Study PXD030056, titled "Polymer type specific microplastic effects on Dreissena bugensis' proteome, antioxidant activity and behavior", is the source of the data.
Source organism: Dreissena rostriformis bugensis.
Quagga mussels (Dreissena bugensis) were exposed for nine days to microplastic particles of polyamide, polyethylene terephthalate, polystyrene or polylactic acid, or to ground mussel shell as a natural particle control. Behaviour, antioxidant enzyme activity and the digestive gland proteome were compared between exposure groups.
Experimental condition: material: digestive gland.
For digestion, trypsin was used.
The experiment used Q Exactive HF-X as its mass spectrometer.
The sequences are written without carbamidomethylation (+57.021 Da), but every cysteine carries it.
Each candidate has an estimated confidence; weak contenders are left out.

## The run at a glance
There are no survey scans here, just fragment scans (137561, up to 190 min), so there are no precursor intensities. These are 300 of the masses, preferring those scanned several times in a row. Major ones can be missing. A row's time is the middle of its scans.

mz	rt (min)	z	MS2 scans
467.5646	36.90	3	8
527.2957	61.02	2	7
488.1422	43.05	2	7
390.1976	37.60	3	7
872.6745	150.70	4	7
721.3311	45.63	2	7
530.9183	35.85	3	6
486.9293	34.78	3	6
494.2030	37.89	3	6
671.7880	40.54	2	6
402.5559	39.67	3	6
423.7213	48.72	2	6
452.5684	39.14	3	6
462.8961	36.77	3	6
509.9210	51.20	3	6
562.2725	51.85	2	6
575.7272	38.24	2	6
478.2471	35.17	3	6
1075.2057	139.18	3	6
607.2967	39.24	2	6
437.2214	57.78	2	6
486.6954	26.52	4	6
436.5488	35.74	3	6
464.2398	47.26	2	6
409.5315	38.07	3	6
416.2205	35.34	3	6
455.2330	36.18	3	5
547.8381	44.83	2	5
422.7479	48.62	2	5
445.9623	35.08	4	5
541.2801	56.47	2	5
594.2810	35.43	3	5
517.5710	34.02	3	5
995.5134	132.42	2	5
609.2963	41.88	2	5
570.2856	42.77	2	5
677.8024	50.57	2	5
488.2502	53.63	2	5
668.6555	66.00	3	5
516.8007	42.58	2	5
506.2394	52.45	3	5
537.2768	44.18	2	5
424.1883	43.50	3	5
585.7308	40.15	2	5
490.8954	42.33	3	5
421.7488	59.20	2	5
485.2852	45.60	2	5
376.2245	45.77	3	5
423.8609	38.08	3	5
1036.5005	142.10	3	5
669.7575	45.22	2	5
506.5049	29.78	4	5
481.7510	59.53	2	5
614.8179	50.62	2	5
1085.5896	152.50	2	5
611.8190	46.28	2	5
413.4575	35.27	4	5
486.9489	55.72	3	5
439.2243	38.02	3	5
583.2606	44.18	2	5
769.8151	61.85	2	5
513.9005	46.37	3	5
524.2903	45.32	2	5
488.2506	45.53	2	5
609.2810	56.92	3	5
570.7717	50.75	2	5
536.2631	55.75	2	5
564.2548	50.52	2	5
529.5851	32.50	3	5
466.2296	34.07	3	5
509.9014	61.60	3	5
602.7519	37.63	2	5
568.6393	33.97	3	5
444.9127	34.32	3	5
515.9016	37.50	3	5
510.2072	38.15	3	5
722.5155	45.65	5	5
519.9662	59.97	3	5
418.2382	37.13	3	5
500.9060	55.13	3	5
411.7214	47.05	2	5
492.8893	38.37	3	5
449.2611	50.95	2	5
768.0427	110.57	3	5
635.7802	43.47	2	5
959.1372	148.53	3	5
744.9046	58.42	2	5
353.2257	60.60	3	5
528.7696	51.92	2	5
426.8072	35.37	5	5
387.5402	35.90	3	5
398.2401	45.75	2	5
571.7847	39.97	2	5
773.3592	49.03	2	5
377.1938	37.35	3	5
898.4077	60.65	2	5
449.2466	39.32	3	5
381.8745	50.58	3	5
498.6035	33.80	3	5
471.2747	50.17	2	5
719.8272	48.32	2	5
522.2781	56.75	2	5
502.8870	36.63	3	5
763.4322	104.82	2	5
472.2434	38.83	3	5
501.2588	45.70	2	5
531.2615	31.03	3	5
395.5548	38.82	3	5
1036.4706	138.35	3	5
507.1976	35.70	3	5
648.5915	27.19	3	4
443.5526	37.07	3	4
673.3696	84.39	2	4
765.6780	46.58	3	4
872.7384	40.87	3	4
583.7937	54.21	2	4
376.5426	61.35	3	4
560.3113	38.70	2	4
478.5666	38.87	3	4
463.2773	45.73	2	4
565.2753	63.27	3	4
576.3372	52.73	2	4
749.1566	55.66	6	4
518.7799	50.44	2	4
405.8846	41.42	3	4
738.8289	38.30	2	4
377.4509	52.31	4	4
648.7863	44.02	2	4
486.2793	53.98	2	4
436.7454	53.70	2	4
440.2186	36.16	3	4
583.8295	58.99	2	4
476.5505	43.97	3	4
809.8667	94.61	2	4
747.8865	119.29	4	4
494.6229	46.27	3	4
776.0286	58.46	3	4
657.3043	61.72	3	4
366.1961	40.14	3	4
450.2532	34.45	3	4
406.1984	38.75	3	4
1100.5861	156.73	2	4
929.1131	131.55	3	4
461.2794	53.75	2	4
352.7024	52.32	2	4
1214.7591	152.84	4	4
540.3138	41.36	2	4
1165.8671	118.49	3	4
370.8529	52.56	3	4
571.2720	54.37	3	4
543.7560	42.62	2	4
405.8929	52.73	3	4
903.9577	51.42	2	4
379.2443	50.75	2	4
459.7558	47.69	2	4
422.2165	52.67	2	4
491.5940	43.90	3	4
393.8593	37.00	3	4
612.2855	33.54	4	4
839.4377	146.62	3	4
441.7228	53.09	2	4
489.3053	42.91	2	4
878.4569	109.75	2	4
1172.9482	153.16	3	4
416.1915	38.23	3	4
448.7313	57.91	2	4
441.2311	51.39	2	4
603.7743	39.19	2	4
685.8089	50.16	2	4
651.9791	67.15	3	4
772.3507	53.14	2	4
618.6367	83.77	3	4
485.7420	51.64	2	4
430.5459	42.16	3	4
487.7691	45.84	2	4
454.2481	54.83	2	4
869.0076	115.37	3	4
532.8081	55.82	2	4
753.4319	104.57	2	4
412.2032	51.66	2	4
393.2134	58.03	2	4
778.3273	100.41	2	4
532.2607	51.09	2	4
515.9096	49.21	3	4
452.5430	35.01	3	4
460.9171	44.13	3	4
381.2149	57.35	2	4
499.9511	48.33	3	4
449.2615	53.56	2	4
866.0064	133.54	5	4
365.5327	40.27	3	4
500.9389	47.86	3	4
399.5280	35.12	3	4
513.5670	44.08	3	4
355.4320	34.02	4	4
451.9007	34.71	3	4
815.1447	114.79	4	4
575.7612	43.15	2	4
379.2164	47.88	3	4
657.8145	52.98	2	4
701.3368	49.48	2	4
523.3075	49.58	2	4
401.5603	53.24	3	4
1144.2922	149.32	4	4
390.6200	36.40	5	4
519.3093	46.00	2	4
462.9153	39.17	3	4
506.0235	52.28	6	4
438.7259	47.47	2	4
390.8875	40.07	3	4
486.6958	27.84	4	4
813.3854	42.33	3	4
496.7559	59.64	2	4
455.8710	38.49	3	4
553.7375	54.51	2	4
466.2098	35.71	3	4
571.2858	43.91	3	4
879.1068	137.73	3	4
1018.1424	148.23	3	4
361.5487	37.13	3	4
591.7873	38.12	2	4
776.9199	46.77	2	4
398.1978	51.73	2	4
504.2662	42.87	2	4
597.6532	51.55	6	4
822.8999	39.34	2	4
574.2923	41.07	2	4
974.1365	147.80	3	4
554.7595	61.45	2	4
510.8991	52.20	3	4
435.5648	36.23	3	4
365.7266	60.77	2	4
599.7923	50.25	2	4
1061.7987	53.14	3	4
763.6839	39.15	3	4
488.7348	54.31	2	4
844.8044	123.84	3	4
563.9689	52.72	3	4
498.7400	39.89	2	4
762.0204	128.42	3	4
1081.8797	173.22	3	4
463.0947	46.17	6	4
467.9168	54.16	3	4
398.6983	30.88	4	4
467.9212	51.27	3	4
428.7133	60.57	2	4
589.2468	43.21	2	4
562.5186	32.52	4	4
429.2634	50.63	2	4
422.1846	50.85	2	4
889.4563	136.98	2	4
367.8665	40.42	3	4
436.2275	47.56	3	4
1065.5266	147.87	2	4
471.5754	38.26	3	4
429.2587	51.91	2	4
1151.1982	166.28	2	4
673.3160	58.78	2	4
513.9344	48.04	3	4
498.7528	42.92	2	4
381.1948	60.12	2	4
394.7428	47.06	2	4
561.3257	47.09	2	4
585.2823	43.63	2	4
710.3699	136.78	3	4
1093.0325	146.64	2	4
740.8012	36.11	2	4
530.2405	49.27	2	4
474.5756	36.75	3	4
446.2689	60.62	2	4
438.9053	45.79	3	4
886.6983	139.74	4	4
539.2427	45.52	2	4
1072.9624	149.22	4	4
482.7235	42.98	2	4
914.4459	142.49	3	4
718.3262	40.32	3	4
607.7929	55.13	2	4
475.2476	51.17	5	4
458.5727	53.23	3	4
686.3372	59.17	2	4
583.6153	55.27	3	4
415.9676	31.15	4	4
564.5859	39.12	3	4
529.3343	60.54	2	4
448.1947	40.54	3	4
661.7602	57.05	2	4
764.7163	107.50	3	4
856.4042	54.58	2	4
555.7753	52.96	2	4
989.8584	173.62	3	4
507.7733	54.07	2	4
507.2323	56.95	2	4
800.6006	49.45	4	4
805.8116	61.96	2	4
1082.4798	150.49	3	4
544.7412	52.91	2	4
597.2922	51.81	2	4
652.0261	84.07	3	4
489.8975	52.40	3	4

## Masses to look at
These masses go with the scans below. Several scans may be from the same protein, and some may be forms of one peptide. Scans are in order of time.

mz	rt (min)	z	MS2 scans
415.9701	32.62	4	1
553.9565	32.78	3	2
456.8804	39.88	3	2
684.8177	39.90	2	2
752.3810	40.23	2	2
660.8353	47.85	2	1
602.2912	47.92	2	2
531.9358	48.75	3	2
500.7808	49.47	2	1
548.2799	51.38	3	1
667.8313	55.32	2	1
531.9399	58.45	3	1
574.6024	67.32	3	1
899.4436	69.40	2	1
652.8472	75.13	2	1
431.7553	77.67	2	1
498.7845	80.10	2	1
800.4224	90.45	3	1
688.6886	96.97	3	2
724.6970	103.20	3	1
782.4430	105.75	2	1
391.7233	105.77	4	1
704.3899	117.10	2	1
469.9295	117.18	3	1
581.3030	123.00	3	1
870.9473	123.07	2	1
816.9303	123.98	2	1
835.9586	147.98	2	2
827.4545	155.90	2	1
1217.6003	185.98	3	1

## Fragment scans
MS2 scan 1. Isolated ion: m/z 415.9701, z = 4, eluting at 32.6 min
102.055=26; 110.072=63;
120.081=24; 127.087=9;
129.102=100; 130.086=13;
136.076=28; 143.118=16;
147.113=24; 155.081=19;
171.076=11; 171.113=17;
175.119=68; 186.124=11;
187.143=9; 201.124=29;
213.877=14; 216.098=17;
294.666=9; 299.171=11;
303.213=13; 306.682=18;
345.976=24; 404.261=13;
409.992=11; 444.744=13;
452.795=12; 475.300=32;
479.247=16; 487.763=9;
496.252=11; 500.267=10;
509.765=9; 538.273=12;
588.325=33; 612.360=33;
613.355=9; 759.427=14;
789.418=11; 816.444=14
Assignment: QAVTNATNTFHATKR selected as M+1 [99%]
Annotated peaks: 175.119 y1, 303.213 y2, 404.261 y3, 475.300 y4, 612.360 y5, 306.682 y5^2+, 759.427 y6, 487.763 y8^2+, 299.171 b3, 479.247 y8-17^2+, 496.252 b5-18, 110.072 immonium H, 120.081 immonium F

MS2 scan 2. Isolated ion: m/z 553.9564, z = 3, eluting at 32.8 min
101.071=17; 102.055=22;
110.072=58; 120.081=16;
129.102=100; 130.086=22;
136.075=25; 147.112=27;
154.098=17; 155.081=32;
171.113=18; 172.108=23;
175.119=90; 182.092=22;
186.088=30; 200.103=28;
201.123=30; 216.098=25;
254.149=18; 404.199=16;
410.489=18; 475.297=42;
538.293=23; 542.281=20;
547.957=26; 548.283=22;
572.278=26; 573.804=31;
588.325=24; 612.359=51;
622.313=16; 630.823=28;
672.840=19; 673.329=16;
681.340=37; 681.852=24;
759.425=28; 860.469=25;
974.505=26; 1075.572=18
Assignment: QAVTNATNTFHATKR [99%]
Annotated peaks: 175.119 y1, 475.297 y4, 612.359 y5, 759.425 y6, 860.469 y7, 974.505 y8, 1075.572 y9, 538.293 y9^2+, 573.804 y10^2+, 630.823 y11^2+, 681.340 y12^2+, 200.103 b2, 622.313 y11-17^2+, 672.840 y12-17^2+, 182.092 b2-18, 101.071 a1, 172.108 a2, 547.957 precursor-18^3+, 548.283 precursor-17^3+, 171.113 internal AV, 186.088 internal NA, 201.123 internal VT, 216.098 internal TN, 110.072 immonium H, 120.081 immonium F

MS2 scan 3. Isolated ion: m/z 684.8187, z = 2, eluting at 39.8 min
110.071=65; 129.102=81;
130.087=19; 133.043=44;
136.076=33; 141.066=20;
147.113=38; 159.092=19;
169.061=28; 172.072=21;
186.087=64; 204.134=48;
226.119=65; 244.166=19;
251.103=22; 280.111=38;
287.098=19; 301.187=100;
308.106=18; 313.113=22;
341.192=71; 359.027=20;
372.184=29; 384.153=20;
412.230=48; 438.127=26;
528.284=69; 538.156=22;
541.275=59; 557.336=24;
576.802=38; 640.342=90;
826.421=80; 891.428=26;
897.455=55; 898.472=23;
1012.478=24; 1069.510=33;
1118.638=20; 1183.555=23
Assignment: ANNGDAWVEAHGK [99%]
Annotated peaks: 147.113 y1, 204.134 y2, 341.192 y3, 412.230 y4, 541.275 y5, 640.342 y6, 826.421 y7, 897.455 y8, 1012.478 y9, 1069.510 y10, 1183.555 y11, 186.087 b2, 129.102 y1-18, 130.087 y1-17, 169.061 b2-17, 172.072 internal NG, 287.098 internal NGD, 110.071 immonium H, 159.092 immonium W

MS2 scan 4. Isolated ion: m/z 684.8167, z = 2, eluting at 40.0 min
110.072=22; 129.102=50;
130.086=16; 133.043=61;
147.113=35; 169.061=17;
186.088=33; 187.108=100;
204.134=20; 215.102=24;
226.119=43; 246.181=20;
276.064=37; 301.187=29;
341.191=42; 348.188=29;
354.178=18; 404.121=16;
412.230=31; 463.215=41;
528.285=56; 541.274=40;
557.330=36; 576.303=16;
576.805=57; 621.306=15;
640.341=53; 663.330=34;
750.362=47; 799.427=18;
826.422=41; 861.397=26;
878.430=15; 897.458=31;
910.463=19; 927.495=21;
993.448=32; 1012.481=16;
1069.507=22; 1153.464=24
Same precursor as scan 3 and at about the same time. The peaks in common include scan 3's y3, y4, y5, y6, y7, y8, y9 and y10.
Assignment: ANNGDAWVEAHGK [99%]
Annotated peaks: 147.113 y1, 204.134 y2, 341.191 y3, 412.230 y4, 541.274 y5, 640.341 y6, 826.422 y7, 897.458 y8, 1012.481 y9, 1069.507 y10, 186.088 b2, 129.102 y1-18, 130.086 y1-17, 187.108 y2-17, 169.061 b2-17, 110.072 immonium H

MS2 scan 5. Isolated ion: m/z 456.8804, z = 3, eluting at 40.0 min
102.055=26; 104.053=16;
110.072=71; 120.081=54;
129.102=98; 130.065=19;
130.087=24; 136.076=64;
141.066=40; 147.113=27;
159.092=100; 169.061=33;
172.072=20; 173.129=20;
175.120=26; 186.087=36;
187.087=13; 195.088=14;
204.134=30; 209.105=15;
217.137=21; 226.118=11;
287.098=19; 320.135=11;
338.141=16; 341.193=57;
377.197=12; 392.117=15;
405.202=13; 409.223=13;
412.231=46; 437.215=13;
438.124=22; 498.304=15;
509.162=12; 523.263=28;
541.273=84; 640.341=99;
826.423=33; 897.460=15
The same neutral mass as scan 4, in a different charge state and at about the same time. The peaks in common include that scan's y1, y2, y3, y4, y5, y6, y7 and y8.
Assignment: ANNGDAWVEAHGK [99%]
Annotated peaks: 147.113 y1, 204.134 y2, 341.193 y3, 412.231 y4, 541.273 y5, 640.341 y6, 826.423 y7, 897.460 y8, 186.087 b2, 129.102 y1-18, 130.087 y1-17, 523.263 y5-18, 405.202 y7-17^2+, 169.061 b2-17, 172.072 internal NG, 195.088 internal HG, 209.105 internal AH, 287.098 internal NGD, 437.215 internal VEAH, 102.055 immonium E, 110.072 immonium H, 159.092 immonium W

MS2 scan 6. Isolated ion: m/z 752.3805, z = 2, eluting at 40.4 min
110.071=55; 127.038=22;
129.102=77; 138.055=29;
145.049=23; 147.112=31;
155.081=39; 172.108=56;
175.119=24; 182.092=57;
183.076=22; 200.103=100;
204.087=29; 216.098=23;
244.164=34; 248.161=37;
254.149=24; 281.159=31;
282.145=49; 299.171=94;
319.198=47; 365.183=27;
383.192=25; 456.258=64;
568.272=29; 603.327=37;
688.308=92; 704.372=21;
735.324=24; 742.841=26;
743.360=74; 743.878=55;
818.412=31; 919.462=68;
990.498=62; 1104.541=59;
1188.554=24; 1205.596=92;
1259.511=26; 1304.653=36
Against scan 2, this peptide measures about 156.10 Da lighter. Shared peaks include scan 2's b2. Moved by the same mass: that scan's y4 to 319.198 (y3 here), y5 to 456.258 (y4 here), y6 to 603.327 (y5 here), y7 to 704.372 (y6 here), y8 to 818.412 (y7 here).
Assignment: QAVTNATNTFHATK [99%]
Annotated peaks: 147.112 y1, 248.161 y2, 319.198 y3, 456.258 y4, 603.327 y5, 704.372 y6, 818.412 y7, 919.462 y8, 990.498 y9, 1104.541 y10, 1205.596 y11, 1304.653 y12, 200.103 b2, 299.171 b3, 129.102 y1-18, 1188.554 y11-17, 182.092 b2-18, 183.076 b2-17, 281.159 b3-18, 282.145 b3-17, 383.192 b4-17, 568.272 b6-17, 172.108 a2, 743.878 precursor-17^2+, 216.098 internal TN, 110.071 immonium H

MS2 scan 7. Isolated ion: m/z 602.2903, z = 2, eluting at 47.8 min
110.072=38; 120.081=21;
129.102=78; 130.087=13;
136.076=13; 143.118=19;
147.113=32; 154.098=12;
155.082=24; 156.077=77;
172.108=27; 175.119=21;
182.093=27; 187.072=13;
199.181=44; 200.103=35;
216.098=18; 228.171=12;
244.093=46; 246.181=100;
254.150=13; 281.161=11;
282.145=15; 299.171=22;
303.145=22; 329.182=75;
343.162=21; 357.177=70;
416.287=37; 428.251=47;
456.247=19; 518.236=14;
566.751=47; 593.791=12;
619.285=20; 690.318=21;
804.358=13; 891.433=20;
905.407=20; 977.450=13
Against scan 6, this peptide measures about 300.18 Da lighter. Shared peaks include scan 6's b2 and b3. Shifted by that mass: that scan's y4 to 156.077 (y1 here), y5 to 303.145 (y2 here), y7 to 518.236 (y4 here), y8 to 619.285 (y5 here), y9 to 690.318 (y6 here).
Assignment: QAVTNATNTFH [99%]
Annotated peaks: 156.077 y1, 303.145 y2, 518.236 y4, 619.285 y5, 690.318 y6, 804.358 y7, 905.407 y8, 200.103 b2, 299.171 b3, 182.093 b2-18, 281.161 b3-18, 282.145 b3-17, 172.108 a2, 110.072 immonium H, 120.081 immonium F

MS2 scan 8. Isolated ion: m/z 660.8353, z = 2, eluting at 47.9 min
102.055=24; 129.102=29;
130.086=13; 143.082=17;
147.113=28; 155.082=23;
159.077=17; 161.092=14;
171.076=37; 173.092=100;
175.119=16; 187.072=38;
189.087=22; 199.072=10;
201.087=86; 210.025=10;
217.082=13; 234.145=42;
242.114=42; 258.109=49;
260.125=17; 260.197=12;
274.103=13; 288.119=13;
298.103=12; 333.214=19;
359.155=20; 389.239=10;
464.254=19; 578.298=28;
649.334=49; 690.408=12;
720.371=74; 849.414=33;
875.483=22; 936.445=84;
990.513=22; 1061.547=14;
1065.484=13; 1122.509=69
Assignment: STAADGQTTVEIK [99%]
Annotated peaks: 147.113 y1, 260.197 y2, 389.239 y3, 690.408 y6, 875.483 y8, 990.513 y9, 1061.547 y10, 189.087 b2, 260.125 b3, 129.102 y1-18, 130.086 y1-17, 171.076 b2-18, 242.114 b3-18, 161.092 a2, 258.109 internal AAD, 359.155 internal TAAD, 102.055 immonium E

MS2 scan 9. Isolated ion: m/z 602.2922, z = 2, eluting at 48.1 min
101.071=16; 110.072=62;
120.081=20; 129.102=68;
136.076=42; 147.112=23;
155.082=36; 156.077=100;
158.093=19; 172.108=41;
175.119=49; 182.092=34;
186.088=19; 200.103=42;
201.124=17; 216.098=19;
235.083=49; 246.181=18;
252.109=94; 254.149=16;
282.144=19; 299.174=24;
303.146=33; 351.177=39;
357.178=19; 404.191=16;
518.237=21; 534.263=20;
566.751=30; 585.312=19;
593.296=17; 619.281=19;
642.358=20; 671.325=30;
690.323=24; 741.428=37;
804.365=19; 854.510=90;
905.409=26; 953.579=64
The same precursor as scan 7 and at about the same time. Recurring here: that scan's b3, y1, y2, y4, y5, y6, y7 and y8.
Assignment: QAVTNATNTFH [99%]
Annotated peaks: 156.077 y1, 303.146 y2, 404.191 y3, 518.237 y4, 619.281 y5, 690.323 y6, 804.365 y7, 905.409 y8, 200.103 b2, 299.174 b3, 182.092 b2-18, 282.144 b3-17, 101.071 a1, 172.108 a2, 593.296 precursor-18^2+, 110.072 immonium H, 120.081 immonium F

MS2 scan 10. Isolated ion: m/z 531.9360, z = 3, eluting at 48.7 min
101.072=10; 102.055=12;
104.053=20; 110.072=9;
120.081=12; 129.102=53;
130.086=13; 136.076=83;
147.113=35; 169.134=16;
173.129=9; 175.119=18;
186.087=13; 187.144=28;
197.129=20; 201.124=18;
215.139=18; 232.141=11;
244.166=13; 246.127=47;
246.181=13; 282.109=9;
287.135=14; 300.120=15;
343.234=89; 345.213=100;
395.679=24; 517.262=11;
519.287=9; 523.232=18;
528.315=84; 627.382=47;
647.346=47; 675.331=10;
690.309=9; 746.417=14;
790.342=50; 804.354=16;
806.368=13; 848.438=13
Assignment: MKETAENYVGQPVK [99%]
Annotated peaks: 147.113 y1, 246.181 y2, 343.234 y3, 528.315 y5, 627.382 y6, 690.309 b6, 804.354 b7, 129.102 y1-18, 130.086 y1-17, 101.072 immonium Q, 102.055 immonium E, 104.053 immonium M, 136.076 immonium Y

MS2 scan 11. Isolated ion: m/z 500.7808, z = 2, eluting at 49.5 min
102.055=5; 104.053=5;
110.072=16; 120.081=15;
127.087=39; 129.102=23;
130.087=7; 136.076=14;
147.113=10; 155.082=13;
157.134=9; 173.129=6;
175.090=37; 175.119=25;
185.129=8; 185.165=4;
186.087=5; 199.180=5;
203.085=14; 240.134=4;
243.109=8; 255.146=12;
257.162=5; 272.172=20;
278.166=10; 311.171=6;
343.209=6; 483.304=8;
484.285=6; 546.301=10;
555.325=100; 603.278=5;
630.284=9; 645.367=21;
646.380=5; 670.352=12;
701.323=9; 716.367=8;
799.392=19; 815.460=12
Assignment: ANGIVNVSAR [85%]
Annotated peaks: 175.119 y1, 546.301 y5, 645.367 y6, 186.087 b2, 243.109 b3

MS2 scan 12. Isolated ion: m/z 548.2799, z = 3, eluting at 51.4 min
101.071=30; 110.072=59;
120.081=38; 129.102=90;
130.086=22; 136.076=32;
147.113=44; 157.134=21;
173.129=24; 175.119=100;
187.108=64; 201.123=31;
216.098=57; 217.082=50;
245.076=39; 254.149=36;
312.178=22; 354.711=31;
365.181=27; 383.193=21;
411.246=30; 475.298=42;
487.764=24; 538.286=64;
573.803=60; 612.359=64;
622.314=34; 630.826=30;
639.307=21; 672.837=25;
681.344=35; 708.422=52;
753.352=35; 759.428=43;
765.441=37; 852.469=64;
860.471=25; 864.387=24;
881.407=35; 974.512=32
Against scan 2, the neutral mass is about 17.03 Da lighter. Recurring here: scan 2's y5, y6, y7, y8, y9^2+, y10^2+, y11^2+ and y12^2+.
Assignment: (pyro)-QAVTNATNTFHATKR [99%]
Annotated peaks: 175.119 y1, 475.298 y4, 612.359 y5, 759.428 y6, 860.471 y7, 974.512 y8, 487.764 y8^2+, 538.286 y9^2+, 573.803 y10^2+, 630.826 y11^2+, 681.344 y12^2+, 383.193 b4, 622.314 y11-17^2+, 672.837 y12-17^2+, 365.181 b4-18, 254.149 a3, 173.129 internal VT-28, 201.123 internal VT, 216.098 internal TN, 101.071 immonium Q, 110.072 immonium H, 120.081 immonium F

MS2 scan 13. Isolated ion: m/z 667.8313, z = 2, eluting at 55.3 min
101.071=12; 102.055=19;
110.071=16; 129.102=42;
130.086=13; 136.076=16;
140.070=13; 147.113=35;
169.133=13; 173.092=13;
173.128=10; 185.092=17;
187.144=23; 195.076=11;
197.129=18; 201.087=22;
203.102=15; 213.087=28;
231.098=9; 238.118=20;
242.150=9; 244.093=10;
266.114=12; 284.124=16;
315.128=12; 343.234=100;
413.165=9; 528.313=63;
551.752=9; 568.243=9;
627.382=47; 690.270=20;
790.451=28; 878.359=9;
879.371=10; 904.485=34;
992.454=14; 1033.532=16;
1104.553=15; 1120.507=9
Relative to scan 10, this peptide measures about 259.14 Da lighter. Recurring here: that scan's y1, y3, y5 and y6.
Assignment: ETAENYVGQPVK [99%]
Annotated peaks: 147.113 y1, 343.234 y3, 528.313 y5, 627.382 y6, 790.451 y7, 904.485 y8, 1033.532 y9, 231.098 b2, 129.102 y1-18, 130.086 y1-17, 213.087 b2-18, 284.124 b3-18, 413.165 b4-18, 690.270 b6-18, 102.055 a1, 203.102 a2, 169.133 internal PV-28, 173.092 internal TA, 197.129 internal PV, 201.087 internal AE, 244.093 internal EN, 315.128 internal AEN, 101.071 immonium Q, 136.076 immonium Y

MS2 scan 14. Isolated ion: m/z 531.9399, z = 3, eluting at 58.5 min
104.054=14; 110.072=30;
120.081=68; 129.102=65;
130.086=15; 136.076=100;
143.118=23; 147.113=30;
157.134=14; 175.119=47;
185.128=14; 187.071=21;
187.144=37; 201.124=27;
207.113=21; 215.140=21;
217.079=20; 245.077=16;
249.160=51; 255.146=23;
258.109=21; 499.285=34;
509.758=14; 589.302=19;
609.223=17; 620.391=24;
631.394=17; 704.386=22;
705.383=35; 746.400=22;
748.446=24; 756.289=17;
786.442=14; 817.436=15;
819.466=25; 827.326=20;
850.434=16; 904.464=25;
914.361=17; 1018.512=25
Assignment: LYEGINSAMNRPTK [90%]
Annotated peaks: 147.113 y1, 746.400 y6, 817.436 y7, 904.464 y8, 1018.512 y9, 509.758 y9^2+, 129.102 y1-18, 130.086 y1-17, 249.160 a2, 104.054 immonium M, 136.076 immonium Y

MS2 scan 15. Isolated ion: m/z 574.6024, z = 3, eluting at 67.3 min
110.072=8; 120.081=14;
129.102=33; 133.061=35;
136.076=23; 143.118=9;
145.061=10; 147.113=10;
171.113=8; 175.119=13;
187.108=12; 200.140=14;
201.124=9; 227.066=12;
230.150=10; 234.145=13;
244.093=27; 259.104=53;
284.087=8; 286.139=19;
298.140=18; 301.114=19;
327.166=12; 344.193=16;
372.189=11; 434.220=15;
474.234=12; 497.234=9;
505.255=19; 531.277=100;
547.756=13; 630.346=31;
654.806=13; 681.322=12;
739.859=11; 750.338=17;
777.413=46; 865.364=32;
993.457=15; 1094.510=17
Assignment: DQGIDVTKDNMAMQR [99%]
Annotated peaks: 175.119 y1, 434.220 y3, 505.255 y4, 750.338 y6, 865.364 y7, 993.457 y8, 497.234 y8^2+, 1094.510 y9, 547.756 y9^2+, 654.806 y11^2+, 739.859 y13^2+, 244.093 b2, 301.114 b3, 227.066 b2-17, 284.087 b3-17, 286.139 internal GID

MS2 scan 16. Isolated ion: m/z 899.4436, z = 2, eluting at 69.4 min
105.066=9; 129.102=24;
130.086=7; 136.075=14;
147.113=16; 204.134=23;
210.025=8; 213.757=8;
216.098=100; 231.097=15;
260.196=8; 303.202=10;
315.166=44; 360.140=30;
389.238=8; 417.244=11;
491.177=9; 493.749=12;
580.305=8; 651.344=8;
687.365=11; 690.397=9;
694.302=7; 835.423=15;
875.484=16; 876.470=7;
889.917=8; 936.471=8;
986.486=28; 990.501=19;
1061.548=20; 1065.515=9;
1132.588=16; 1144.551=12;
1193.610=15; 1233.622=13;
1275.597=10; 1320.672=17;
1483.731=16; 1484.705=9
Against scan 8, this peptide measures about 477.22 Da heavier. Shared peaks include scan 8's y1, y2, y3, y6, y8, y9 and y10.
Assignment: SQVYSTAADGQTTVEIK [99%]
Annotated peaks: 147.113 y1, 260.196 y2, 389.238 y3, 690.397 y6, 875.484 y8, 990.501 y9, 1061.548 y10, 1132.588 y11, 1233.622 y12, 1320.672 y13, 1483.731 y14, 216.098 b2, 315.166 b3, 129.102 y1-18, 130.086 y1-17, 136.075 immonium Y

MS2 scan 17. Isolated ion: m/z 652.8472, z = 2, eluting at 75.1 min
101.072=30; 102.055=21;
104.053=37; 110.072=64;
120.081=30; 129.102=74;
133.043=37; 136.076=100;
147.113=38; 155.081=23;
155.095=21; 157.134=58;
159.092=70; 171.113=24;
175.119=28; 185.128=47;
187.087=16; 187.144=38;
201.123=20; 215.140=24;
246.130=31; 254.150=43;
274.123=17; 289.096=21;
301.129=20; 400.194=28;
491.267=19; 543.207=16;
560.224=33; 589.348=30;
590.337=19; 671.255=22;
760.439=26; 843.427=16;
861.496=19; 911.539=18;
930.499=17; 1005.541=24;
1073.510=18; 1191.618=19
Assignment: IGEGSTGIVCIAK [99%]
Annotated peaks: 147.113 y1, 491.267 y4, 590.337 y5, 760.439 y7, 861.496 y8, 1005.541 y10, 1191.618 y12, 171.113 b2, 129.102 y1-18, 201.123 y2-17, 930.499 y9-18, 102.055 immonium E, 133.043 immonium C(cam)

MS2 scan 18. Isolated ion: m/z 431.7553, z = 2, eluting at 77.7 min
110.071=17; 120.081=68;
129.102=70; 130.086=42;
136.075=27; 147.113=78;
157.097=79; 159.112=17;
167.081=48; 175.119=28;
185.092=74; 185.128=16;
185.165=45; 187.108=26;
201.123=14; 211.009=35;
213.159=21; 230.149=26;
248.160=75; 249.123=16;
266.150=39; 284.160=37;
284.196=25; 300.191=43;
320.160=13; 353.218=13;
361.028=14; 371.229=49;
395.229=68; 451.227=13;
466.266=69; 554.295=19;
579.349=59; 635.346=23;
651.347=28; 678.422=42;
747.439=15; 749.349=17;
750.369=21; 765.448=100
Assignment: PSVIAFTK [99%]
Annotated peaks: 147.113 y1, 248.160 y2, 395.229 y3, 466.266 y4, 579.349 y5, 678.422 y6, 765.448 y7, 185.092 b2, 284.160 b3, 129.102 y1-18, 130.086 y1-17, 230.149 y2-18, 747.439 y7-18, 167.081 b2-18, 266.150 b3-18, 157.097 a2, 159.112 internal SV-28, 185.128 internal IA, 185.165 internal VI-28, 187.108 internal SV, 213.159 internal VI, 249.123 internal FT, 284.196 internal VIA, 300.191 internal SVI, 320.160 internal AFT, 371.229 internal SVIA, 120.081 immonium F

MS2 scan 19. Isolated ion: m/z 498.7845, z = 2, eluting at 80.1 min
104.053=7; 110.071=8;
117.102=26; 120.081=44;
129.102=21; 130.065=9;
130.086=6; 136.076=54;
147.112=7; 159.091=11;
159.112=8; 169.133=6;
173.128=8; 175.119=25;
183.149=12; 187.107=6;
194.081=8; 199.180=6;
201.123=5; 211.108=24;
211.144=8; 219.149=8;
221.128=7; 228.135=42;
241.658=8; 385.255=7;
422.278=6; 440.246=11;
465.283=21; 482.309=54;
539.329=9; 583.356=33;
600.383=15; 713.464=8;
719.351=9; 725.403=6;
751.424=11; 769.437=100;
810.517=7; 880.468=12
Assignment: VQWTPPLR [95%]
Annotated peaks: 175.119 y1, 385.255 y3, 482.309 y4, 241.658 y4^2+, 583.356 y5, 769.437 y6, 228.135 b2, 465.283 y4-17, 751.424 y6-18, 880.468 y7-17, 440.246 y7-18^2+, 211.108 b2-17, 183.149 internal PL-28, 211.144 internal PL, 159.091 immonium W

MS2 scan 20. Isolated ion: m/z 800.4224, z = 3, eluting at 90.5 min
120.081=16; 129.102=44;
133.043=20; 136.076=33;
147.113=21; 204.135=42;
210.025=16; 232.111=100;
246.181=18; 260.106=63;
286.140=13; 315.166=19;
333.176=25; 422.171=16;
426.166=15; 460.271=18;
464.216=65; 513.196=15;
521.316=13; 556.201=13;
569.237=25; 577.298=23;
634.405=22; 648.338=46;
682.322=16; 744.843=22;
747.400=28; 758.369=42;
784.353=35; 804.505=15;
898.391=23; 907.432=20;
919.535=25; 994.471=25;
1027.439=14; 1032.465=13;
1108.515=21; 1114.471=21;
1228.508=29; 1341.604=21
Assignment: VKGHVIGIDLGTTNSCVAIMEGK [99%]
Annotated peaks: 147.113 y1, 204.135 y2, 333.176 y3, 464.216 y4, 577.298 y5, 648.338 y6, 747.400 y7, 907.432 y8, 994.471 y9, 1108.515 y10, 521.316 b5, 634.405 b6, 804.505 b8, 919.535 b9, 460.271 b9^2+, 129.102 y1-18, 315.166 y3-18, 286.140 internal GID, 133.043 immonium C(cam)

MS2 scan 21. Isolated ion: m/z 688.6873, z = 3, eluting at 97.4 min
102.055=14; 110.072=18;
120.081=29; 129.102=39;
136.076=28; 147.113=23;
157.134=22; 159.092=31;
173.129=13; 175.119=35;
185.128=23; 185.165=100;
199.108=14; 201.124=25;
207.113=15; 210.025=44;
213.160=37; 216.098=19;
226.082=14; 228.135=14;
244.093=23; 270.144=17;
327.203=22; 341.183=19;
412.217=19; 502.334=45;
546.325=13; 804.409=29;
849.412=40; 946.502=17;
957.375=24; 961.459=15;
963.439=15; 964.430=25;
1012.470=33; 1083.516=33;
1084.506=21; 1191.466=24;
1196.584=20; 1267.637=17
Assignment: VINEPTAAALAYGMDKVGDK selected as M+1 [99%]
Annotated peaks: 147.113 y1, 546.325 y5, 849.412 y8, 1012.470 y9, 1083.516 y10, 1267.637 y12, 804.409 y16^2+, 213.160 b2, 327.203 b3, 129.102 y1-18, 185.165 a2, 270.144 internal PTA, 341.183 internal PTAA, 412.217 internal PTAAA, 102.055 immonium E, 136.076 immonium Y

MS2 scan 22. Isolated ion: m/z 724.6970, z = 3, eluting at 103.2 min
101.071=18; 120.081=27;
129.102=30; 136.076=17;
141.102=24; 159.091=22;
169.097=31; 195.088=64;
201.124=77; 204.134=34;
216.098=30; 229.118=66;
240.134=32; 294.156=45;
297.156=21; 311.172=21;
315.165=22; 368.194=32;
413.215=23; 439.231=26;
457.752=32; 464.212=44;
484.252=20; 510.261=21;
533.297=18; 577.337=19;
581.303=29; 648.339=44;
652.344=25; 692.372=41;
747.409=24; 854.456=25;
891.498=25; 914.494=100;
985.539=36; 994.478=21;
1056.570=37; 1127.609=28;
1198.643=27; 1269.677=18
Against scan 20, this peptide measures about 227.18 Da lighter. Recurring here: scan 20's y2, y4, y6, y7 and y9. Moved by the same mass: that scan's b8 to 577.337 (b6 here), b9 to 692.372 (b7 here).
Assignment: GHVIGIDLGTTNSCVAIMEGK [90%]
Annotated peaks: 204.134 y2, 464.212 y4, 648.339 y6, 747.409 y7, 994.478 y9, 195.088 b2, 294.156 b3, 577.337 b6, 692.372 b7, 129.102 y1-18, 315.165 y3-18, 581.303 b12-17^2+

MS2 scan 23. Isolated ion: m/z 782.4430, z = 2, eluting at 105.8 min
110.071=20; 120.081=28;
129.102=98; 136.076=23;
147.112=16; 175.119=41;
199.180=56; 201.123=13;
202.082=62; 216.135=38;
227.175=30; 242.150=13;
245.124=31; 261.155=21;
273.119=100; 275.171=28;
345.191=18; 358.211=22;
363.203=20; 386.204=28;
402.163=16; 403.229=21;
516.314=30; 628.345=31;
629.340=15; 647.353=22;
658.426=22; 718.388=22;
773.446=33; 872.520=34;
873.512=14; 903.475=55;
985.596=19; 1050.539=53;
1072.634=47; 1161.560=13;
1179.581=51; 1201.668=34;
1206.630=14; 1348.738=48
Assignment: SKFESLVDELIKR [99%]
Annotated peaks: 175.119 y1, 658.426 y5, 773.446 y6, 872.520 y7, 985.596 y8, 1072.634 y9, 1201.668 y10, 1348.738 y11, 216.135 b2, 363.203 b3, 345.191 b3-18, 120.081 immonium F
Apparently also in the isolation window: SGGAIEFGQAMLQAGK/2 at m/z 782.89, with 147.112 y1, 202.082 b3, 273.119 b4, 275.171 y3, 386.204 b5, 403.229 y4, 516.314 y5, 647.353 y6, 718.388 y7, 903.475 y9, 1050.539 y10, 1179.581 y11

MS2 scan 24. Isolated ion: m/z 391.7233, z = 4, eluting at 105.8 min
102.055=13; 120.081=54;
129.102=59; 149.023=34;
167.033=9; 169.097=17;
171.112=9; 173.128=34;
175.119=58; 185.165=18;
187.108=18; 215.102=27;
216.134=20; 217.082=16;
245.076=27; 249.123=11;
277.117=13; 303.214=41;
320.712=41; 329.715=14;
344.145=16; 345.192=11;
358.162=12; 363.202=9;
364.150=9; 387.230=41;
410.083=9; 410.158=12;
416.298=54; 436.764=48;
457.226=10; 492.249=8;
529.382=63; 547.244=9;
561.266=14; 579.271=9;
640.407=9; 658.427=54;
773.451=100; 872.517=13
The same neutral mass as scan 23, at another charge and at about the same time. Shared peaks include that scan's b2, b3, y1, y5, y6 and y7.
Assignment: SKFESLVDELIKR [99%]
Annotated peaks: 175.119 y1, 303.214 y2, 416.298 y3, 529.382 y4, 658.427 y5, 329.715 y5^2+, 773.451 y6, 387.230 y6^2+, 872.517 y7, 436.764 y7^2+, 216.134 b2, 363.202 b3, 492.249 b4, 579.271 b5, 320.712 y5-18^2+, 345.192 b3-18, 561.266 b5-18, 187.108 internal VD-28, 215.102 internal VD, 217.082 internal ES, 245.076 internal DE, 249.123 internal FE-28, 277.117 internal FE, 344.145 internal VDE, 358.162 internal DEL, 364.150 internal FES, 457.226 internal LVDE, 102.055 immonium E, 120.081 immonium F

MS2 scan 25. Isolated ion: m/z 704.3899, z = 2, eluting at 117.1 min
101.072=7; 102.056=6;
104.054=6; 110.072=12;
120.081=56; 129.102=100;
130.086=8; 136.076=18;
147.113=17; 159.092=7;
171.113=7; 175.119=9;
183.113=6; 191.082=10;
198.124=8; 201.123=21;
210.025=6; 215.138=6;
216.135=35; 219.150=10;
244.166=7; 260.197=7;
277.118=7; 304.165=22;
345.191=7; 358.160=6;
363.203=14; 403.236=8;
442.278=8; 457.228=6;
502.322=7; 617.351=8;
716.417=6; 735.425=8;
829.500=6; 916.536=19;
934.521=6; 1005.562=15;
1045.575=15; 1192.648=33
Against scan 24, the neutral mass is about 156.10 Da lighter. The peaks in common include that scan's b2 and b3. Moved by the same mass: that scan's y2 to 147.113 (y1 here), y3 to 260.197 (y2 here), y5 to 502.322 (y4 here), y6 to 617.351 (y5 here), y7 to 716.417 (y6 here).
Assignment: SKFESLVDELIK [99%]
Annotated peaks: 147.113 y1, 260.197 y2, 502.322 y4, 617.351 y5, 716.417 y6, 829.500 y7, 916.536 y8, 1045.575 y9, 1192.648 y10, 216.135 b2, 363.203 b3, 129.102 y1-18, 130.086 y1-17, 198.124 b2-18, 345.191 b3-18, 183.113 internal SL-18, 201.123 internal SL, 277.118 internal FE, 358.160 internal DEL, 457.228 internal LVDE, 102.056 immonium E, 120.081 immonium F

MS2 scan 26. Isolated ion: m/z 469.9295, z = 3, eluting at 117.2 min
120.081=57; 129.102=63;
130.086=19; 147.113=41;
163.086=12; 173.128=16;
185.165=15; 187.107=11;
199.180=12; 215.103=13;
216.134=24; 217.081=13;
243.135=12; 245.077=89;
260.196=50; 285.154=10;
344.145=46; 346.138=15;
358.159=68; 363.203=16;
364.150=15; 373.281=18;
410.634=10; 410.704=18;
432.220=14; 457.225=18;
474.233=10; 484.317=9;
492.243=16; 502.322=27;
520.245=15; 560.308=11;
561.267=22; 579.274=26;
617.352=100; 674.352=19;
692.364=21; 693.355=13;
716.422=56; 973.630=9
The same neutral mass as scan 25, at another charge and at about the same time. Recurring here: that scan's b2, b3, y1, y2, y4, y5 and y6.
Assignment: SKFESLVDELIK [99%]
Annotated peaks: 147.113 y1, 260.196 y2, 373.281 y3, 502.322 y4, 617.352 y5, 716.422 y6, 216.134 b2, 363.203 b3, 492.243 b4, 579.274 b5, 692.364 b6, 129.102 y1-18, 130.086 y1-17, 484.317 y4-18, 474.233 b4-18, 561.267 b5-18, 674.352 b6-18, 187.107 internal VD-28, 215.103 internal VD, 217.081 internal ES, 243.135 internal EL, 245.077 internal DE, 344.145 internal VDE, 346.138 internal FES-18, 358.159 internal DEL, 364.150 internal FES, 120.081 immonium F

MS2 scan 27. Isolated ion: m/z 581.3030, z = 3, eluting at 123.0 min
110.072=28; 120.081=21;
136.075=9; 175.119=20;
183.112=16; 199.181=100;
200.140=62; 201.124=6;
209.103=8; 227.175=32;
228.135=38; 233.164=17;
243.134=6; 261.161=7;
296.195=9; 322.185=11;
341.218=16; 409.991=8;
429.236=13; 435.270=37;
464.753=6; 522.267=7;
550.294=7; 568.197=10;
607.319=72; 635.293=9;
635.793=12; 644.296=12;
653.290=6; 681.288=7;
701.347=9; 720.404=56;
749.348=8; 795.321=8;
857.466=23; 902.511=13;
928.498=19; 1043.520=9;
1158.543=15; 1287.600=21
Assignment: LLNIEDDAHIGDIFR selected as M+1 [99%]
Annotated peaks: 175.119 y1, 322.185 y2, 435.270 y3, 550.294 y4, 607.319 y5, 720.404 y6, 857.466 y7, 429.236 y7^2+, 928.498 y8, 464.753 y8^2+, 1043.520 y9, 522.267 y9^2+, 1158.543 y10, 1287.600 y11, 644.296 y11^2+, 227.175 b2, 341.218 b3, 635.293 y11-18^2+, 635.793 y11-17^2+, 749.348 y13-17^2+, 701.347 b13-18^2+, 199.181 a2, 200.140 internal LN-28, 209.103 internal AH, 228.135 internal LN, 233.164 internal IF-28, 243.134 internal IE, 261.161 internal IF, 110.072 immonium H, 120.081 immonium F

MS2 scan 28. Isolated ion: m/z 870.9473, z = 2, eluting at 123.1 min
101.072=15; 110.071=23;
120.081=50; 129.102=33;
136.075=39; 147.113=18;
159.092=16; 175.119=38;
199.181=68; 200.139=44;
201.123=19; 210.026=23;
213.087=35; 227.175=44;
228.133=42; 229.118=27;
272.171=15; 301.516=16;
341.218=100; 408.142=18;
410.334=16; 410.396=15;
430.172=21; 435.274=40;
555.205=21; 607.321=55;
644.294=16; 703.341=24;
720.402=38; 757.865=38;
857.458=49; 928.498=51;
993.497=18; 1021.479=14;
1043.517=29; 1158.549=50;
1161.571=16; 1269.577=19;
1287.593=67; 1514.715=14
Assignment: LLNIEDDAHIGDIFR [99%]
Annotated peaks: 175.119 y1, 435.274 y3, 607.321 y5, 720.402 y6, 857.458 y7, 928.498 y8, 1043.517 y9, 1158.549 y10, 1287.593 y11, 644.294 y11^2+, 1514.715 y13, 757.865 y13^2+, 227.175 b2, 341.218 b3, 1021.479 b9, 1269.577 y11-18, 199.181 a2, 993.497 a9, 200.139 internal LN-28, 201.123 internal DI-28, 228.133 internal LN, 229.118 internal DI, 110.071 immonium H, 120.081 immonium F

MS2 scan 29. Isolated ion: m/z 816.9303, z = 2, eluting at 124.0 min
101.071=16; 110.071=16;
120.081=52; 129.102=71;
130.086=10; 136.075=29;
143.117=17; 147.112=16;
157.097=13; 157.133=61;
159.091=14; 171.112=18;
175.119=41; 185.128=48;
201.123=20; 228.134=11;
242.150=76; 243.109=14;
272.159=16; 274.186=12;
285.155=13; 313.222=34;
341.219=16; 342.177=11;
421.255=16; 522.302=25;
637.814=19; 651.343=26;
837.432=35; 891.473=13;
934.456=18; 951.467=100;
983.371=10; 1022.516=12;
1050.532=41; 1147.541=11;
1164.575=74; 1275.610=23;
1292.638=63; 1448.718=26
Assignment: AIGVQNVNWETFVR [99%]
Annotated peaks: 175.119 y1, 274.186 y2, 421.255 y3, 522.302 y4, 651.343 y5, 837.432 y6, 951.467 y7, 1050.532 y8, 1164.575 y9, 1292.638 y10, 1448.718 y12, 185.128 b2, 242.150 b3, 341.219 b4, 1147.541 y9-17, 1275.610 y10-17, 637.814 y10-18^2+, 157.133 a2, 313.222 a4, 129.102 internal GV-28, 143.117 internal IG-28, 157.097 internal GV, 171.112 internal IG, 228.134 internal VQ, 243.109 internal QN, 285.155 internal GVQ, 342.177 internal VQN, 101.071 immonium Q, 120.081 immonium F, 159.091 immonium W

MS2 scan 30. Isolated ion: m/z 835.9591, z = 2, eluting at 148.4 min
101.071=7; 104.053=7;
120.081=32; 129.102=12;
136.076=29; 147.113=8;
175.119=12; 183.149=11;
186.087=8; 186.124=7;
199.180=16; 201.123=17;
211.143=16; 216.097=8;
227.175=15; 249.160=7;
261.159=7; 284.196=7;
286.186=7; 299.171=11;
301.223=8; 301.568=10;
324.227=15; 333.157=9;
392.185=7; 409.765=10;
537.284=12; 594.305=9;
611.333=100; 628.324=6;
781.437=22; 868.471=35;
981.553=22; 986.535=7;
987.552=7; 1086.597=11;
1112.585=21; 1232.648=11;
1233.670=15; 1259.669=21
Assignment: LLGQFMLSGIPPMPR(me) [65%]
Annotated peaks: 286.186 y2, 611.333 y5, 781.437 y7, 868.471 y8, 981.553 y9, 1112.585 y10, 1259.669 y11, 227.175 b2, 284.196 b3, 594.305 y5-17, 199.180 a2, 183.149 internal IP-28, 186.087 internal GQ, 201.123 internal LS, 211.143 internal IP, 299.171 internal LGQ, 333.157 internal GQF, 101.071 immonium Q, 104.053 immonium M, 120.081 immonium F

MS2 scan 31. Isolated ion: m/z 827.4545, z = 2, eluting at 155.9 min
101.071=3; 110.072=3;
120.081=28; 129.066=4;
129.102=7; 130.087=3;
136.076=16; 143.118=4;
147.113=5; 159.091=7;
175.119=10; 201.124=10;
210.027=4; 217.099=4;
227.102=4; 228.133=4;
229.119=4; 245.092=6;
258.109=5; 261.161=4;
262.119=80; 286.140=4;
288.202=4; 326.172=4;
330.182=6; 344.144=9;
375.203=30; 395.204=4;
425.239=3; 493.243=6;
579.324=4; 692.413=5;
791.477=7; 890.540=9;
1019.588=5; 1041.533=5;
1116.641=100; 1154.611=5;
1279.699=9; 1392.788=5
Assignment: FNLYPEVVLAIGYR [99%]
Annotated peaks: 175.119 y1, 395.204 y3, 579.324 y5, 692.413 y6, 791.477 y7, 890.540 y8, 1019.588 y9, 1116.641 y10, 1279.699 y11, 1392.788 y12, 262.119 b2, 375.203 b3, 245.092 b2-17, 201.124 internal EV-28, 227.102 internal PE, 228.133 internal NL, 229.119 internal EV, 326.172 internal PEV, 425.239 internal PEVV, 120.081 immonium F, 136.076 immonium Y

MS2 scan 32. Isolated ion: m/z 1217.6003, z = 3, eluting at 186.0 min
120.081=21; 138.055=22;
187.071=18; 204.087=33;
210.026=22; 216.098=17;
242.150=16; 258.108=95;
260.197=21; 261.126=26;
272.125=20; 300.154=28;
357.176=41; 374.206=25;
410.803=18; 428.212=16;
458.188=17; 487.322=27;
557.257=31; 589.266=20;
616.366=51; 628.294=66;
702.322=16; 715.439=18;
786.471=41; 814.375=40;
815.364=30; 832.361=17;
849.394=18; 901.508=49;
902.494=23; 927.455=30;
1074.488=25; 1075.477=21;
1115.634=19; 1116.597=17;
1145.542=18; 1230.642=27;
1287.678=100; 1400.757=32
Assignment: DAAVAEAWLM(ox)AQEPYLMNTELGDTLDAVENLLK [85%]
Annotated peaks: 260.197 y2, 487.322 y4, 616.366 y5, 715.439 y6, 786.471 y7, 901.508 y8, 1115.634 y10, 1230.642 y11, 1287.678 y12, 1400.757 y13, 187.071 b2, 258.108 b3, 357.176 b4, 428.212 b5, 557.257 b6, 628.294 b7, 814.375 b8, 927.455 b9, 1074.488 b10, 1145.542 b11, 216.098 internal NT, 242.150 internal AAV, 261.126 internal LM(ox), 272.125 internal AEA, 300.154 internal VAE, 374.206 internal PYL

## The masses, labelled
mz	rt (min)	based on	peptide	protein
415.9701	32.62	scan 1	QAVTNATNTFHATKR selected as M+1	Uncharacterized protein (A0A9D4EY43)
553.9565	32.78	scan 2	QAVTNATNTFHATKR	Uncharacterized protein (A0A9D4EY43)
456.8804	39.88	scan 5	ANNGDAWVEAHGK	Uncharacterized protein (A0A9D4EY43)
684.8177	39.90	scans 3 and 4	ANNGDAWVEAHGK	Uncharacterized protein (A0A9D4EY43)
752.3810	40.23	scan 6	QAVTNATNTFHATK	Uncharacterized protein (A0A9D4EY43)
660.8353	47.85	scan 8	STAADGQTTVEIK	Uncharacterized protein (A0A9D4EY43)
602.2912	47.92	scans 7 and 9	QAVTNATNTFH	Uncharacterized protein (A0A9D4EY43)
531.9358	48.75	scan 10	MKETAENYVGQPVK	Uncharacterized protein (A0A9D4EY43)
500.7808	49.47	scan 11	ANGIVNVSAR	Uncharacterized protein (A0A9D4EY43)
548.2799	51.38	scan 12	(pyro)-QAVTNATNTFHATKR	Uncharacterized protein (A0A9D4EY43)
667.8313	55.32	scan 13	ETAENYVGQPVK	Uncharacterized protein (A0A9D4EY43)
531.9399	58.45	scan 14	LYEGINSAMNRPTK	C-mannosyltransferase DPY19L1 (A0A9D4HDP3)
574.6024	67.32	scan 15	DQGIDVTKDNMAMQR	Uncharacterized protein (A0A9D4EY43)
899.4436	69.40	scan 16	SQVYSTAADGQTTVEIK	Uncharacterized protein (A0A9D4EY43)
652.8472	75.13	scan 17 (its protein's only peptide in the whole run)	IGEGSTGIVCIAK	non-specific serine/threonine protein kinase (A0A9D4KQV6) (rests on one peptide)
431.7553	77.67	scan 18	PSVIAFTK	Uncharacterized protein (A0A9D4EY43)
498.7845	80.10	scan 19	VQWTPPLR	C-mannosyltransferase DPY19L1 (A0A9D4HDP3)
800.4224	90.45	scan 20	VKGHVIGIDLGTTNSCVAIMEGK	Uncharacterized protein (A0A9D4EY43)
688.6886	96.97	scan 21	VINEPTAAALAYGMDKVGDK selected as M+1	Uncharacterized protein (A0A9D4EY43)
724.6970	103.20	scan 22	GHVIGIDLGTTNSCVAIMEGK	Uncharacterized protein (A0A9D4EY43)
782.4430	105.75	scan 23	SKFESLVDELIKR	Uncharacterized protein (A0A9D4EY43)
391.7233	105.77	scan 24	SKFESLVDELIKR	Uncharacterized protein (A0A9D4EY43)
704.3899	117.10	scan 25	SKFESLVDELIK	Uncharacterized protein (A0A9D4EY43)
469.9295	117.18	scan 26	SKFESLVDELIK	Uncharacterized protein (A0A9D4EY43)
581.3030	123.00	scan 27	LLNIEDDAHIGDIFR selected as M+1	C-mannosyltransferase DPY19L1 (A0A9D4HDP3)
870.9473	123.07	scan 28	LLNIEDDAHIGDIFR	C-mannosyltransferase DPY19L1 (A0A9D4HDP3)
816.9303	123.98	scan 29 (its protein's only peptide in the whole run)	AIGVQNVNWETFVR	Uncharacterized protein (A0A9D4D4P2) (rests on one peptide)
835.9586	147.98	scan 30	LLGQFMLSGIPPMPR(me) (uncertain)	Uncharacterized protein (A0A9D4EY43), if the peptide is right
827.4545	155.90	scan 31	FNLYPEVVLAIGYR	C-mannosyltransferase DPY19L1 (A0A9D4HDP3)
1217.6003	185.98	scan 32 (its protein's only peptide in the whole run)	DAAVAEAWLM(ox)AQEPYLMNTELGDTLDAVENLLK	Uncharacterized protein (A0A9D4LF66) (rests on one peptide)

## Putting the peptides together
- Scans 1, 2, 3, 4, 5, 6, 7, 8, 9, 10, 11, 12, 13, 15, 16, 18, 20, 21, 22, 23, 24, 25 and 26: 16 peptides of Uncharacterized protein (DPMN_167084, A0A9D4EY43, Dreissena polymorpha). These scans cover residues 53-75, 90-97, 110-124, 149-161, 176-189, 221-240, 295-309, 351-363, 471-487 and 528-537 of its 686 residues. Scan 30 may belong here too.
- Scans 14, 19, 27, 28 and 31: 4 peptides of C-mannosyltransferase DPY19L1 (DPMN_058454, A0A9D4HDP3, Dreissena polymorpha). These scans cover residues 135-162, 235-242 and 390-404 of its 525 residues.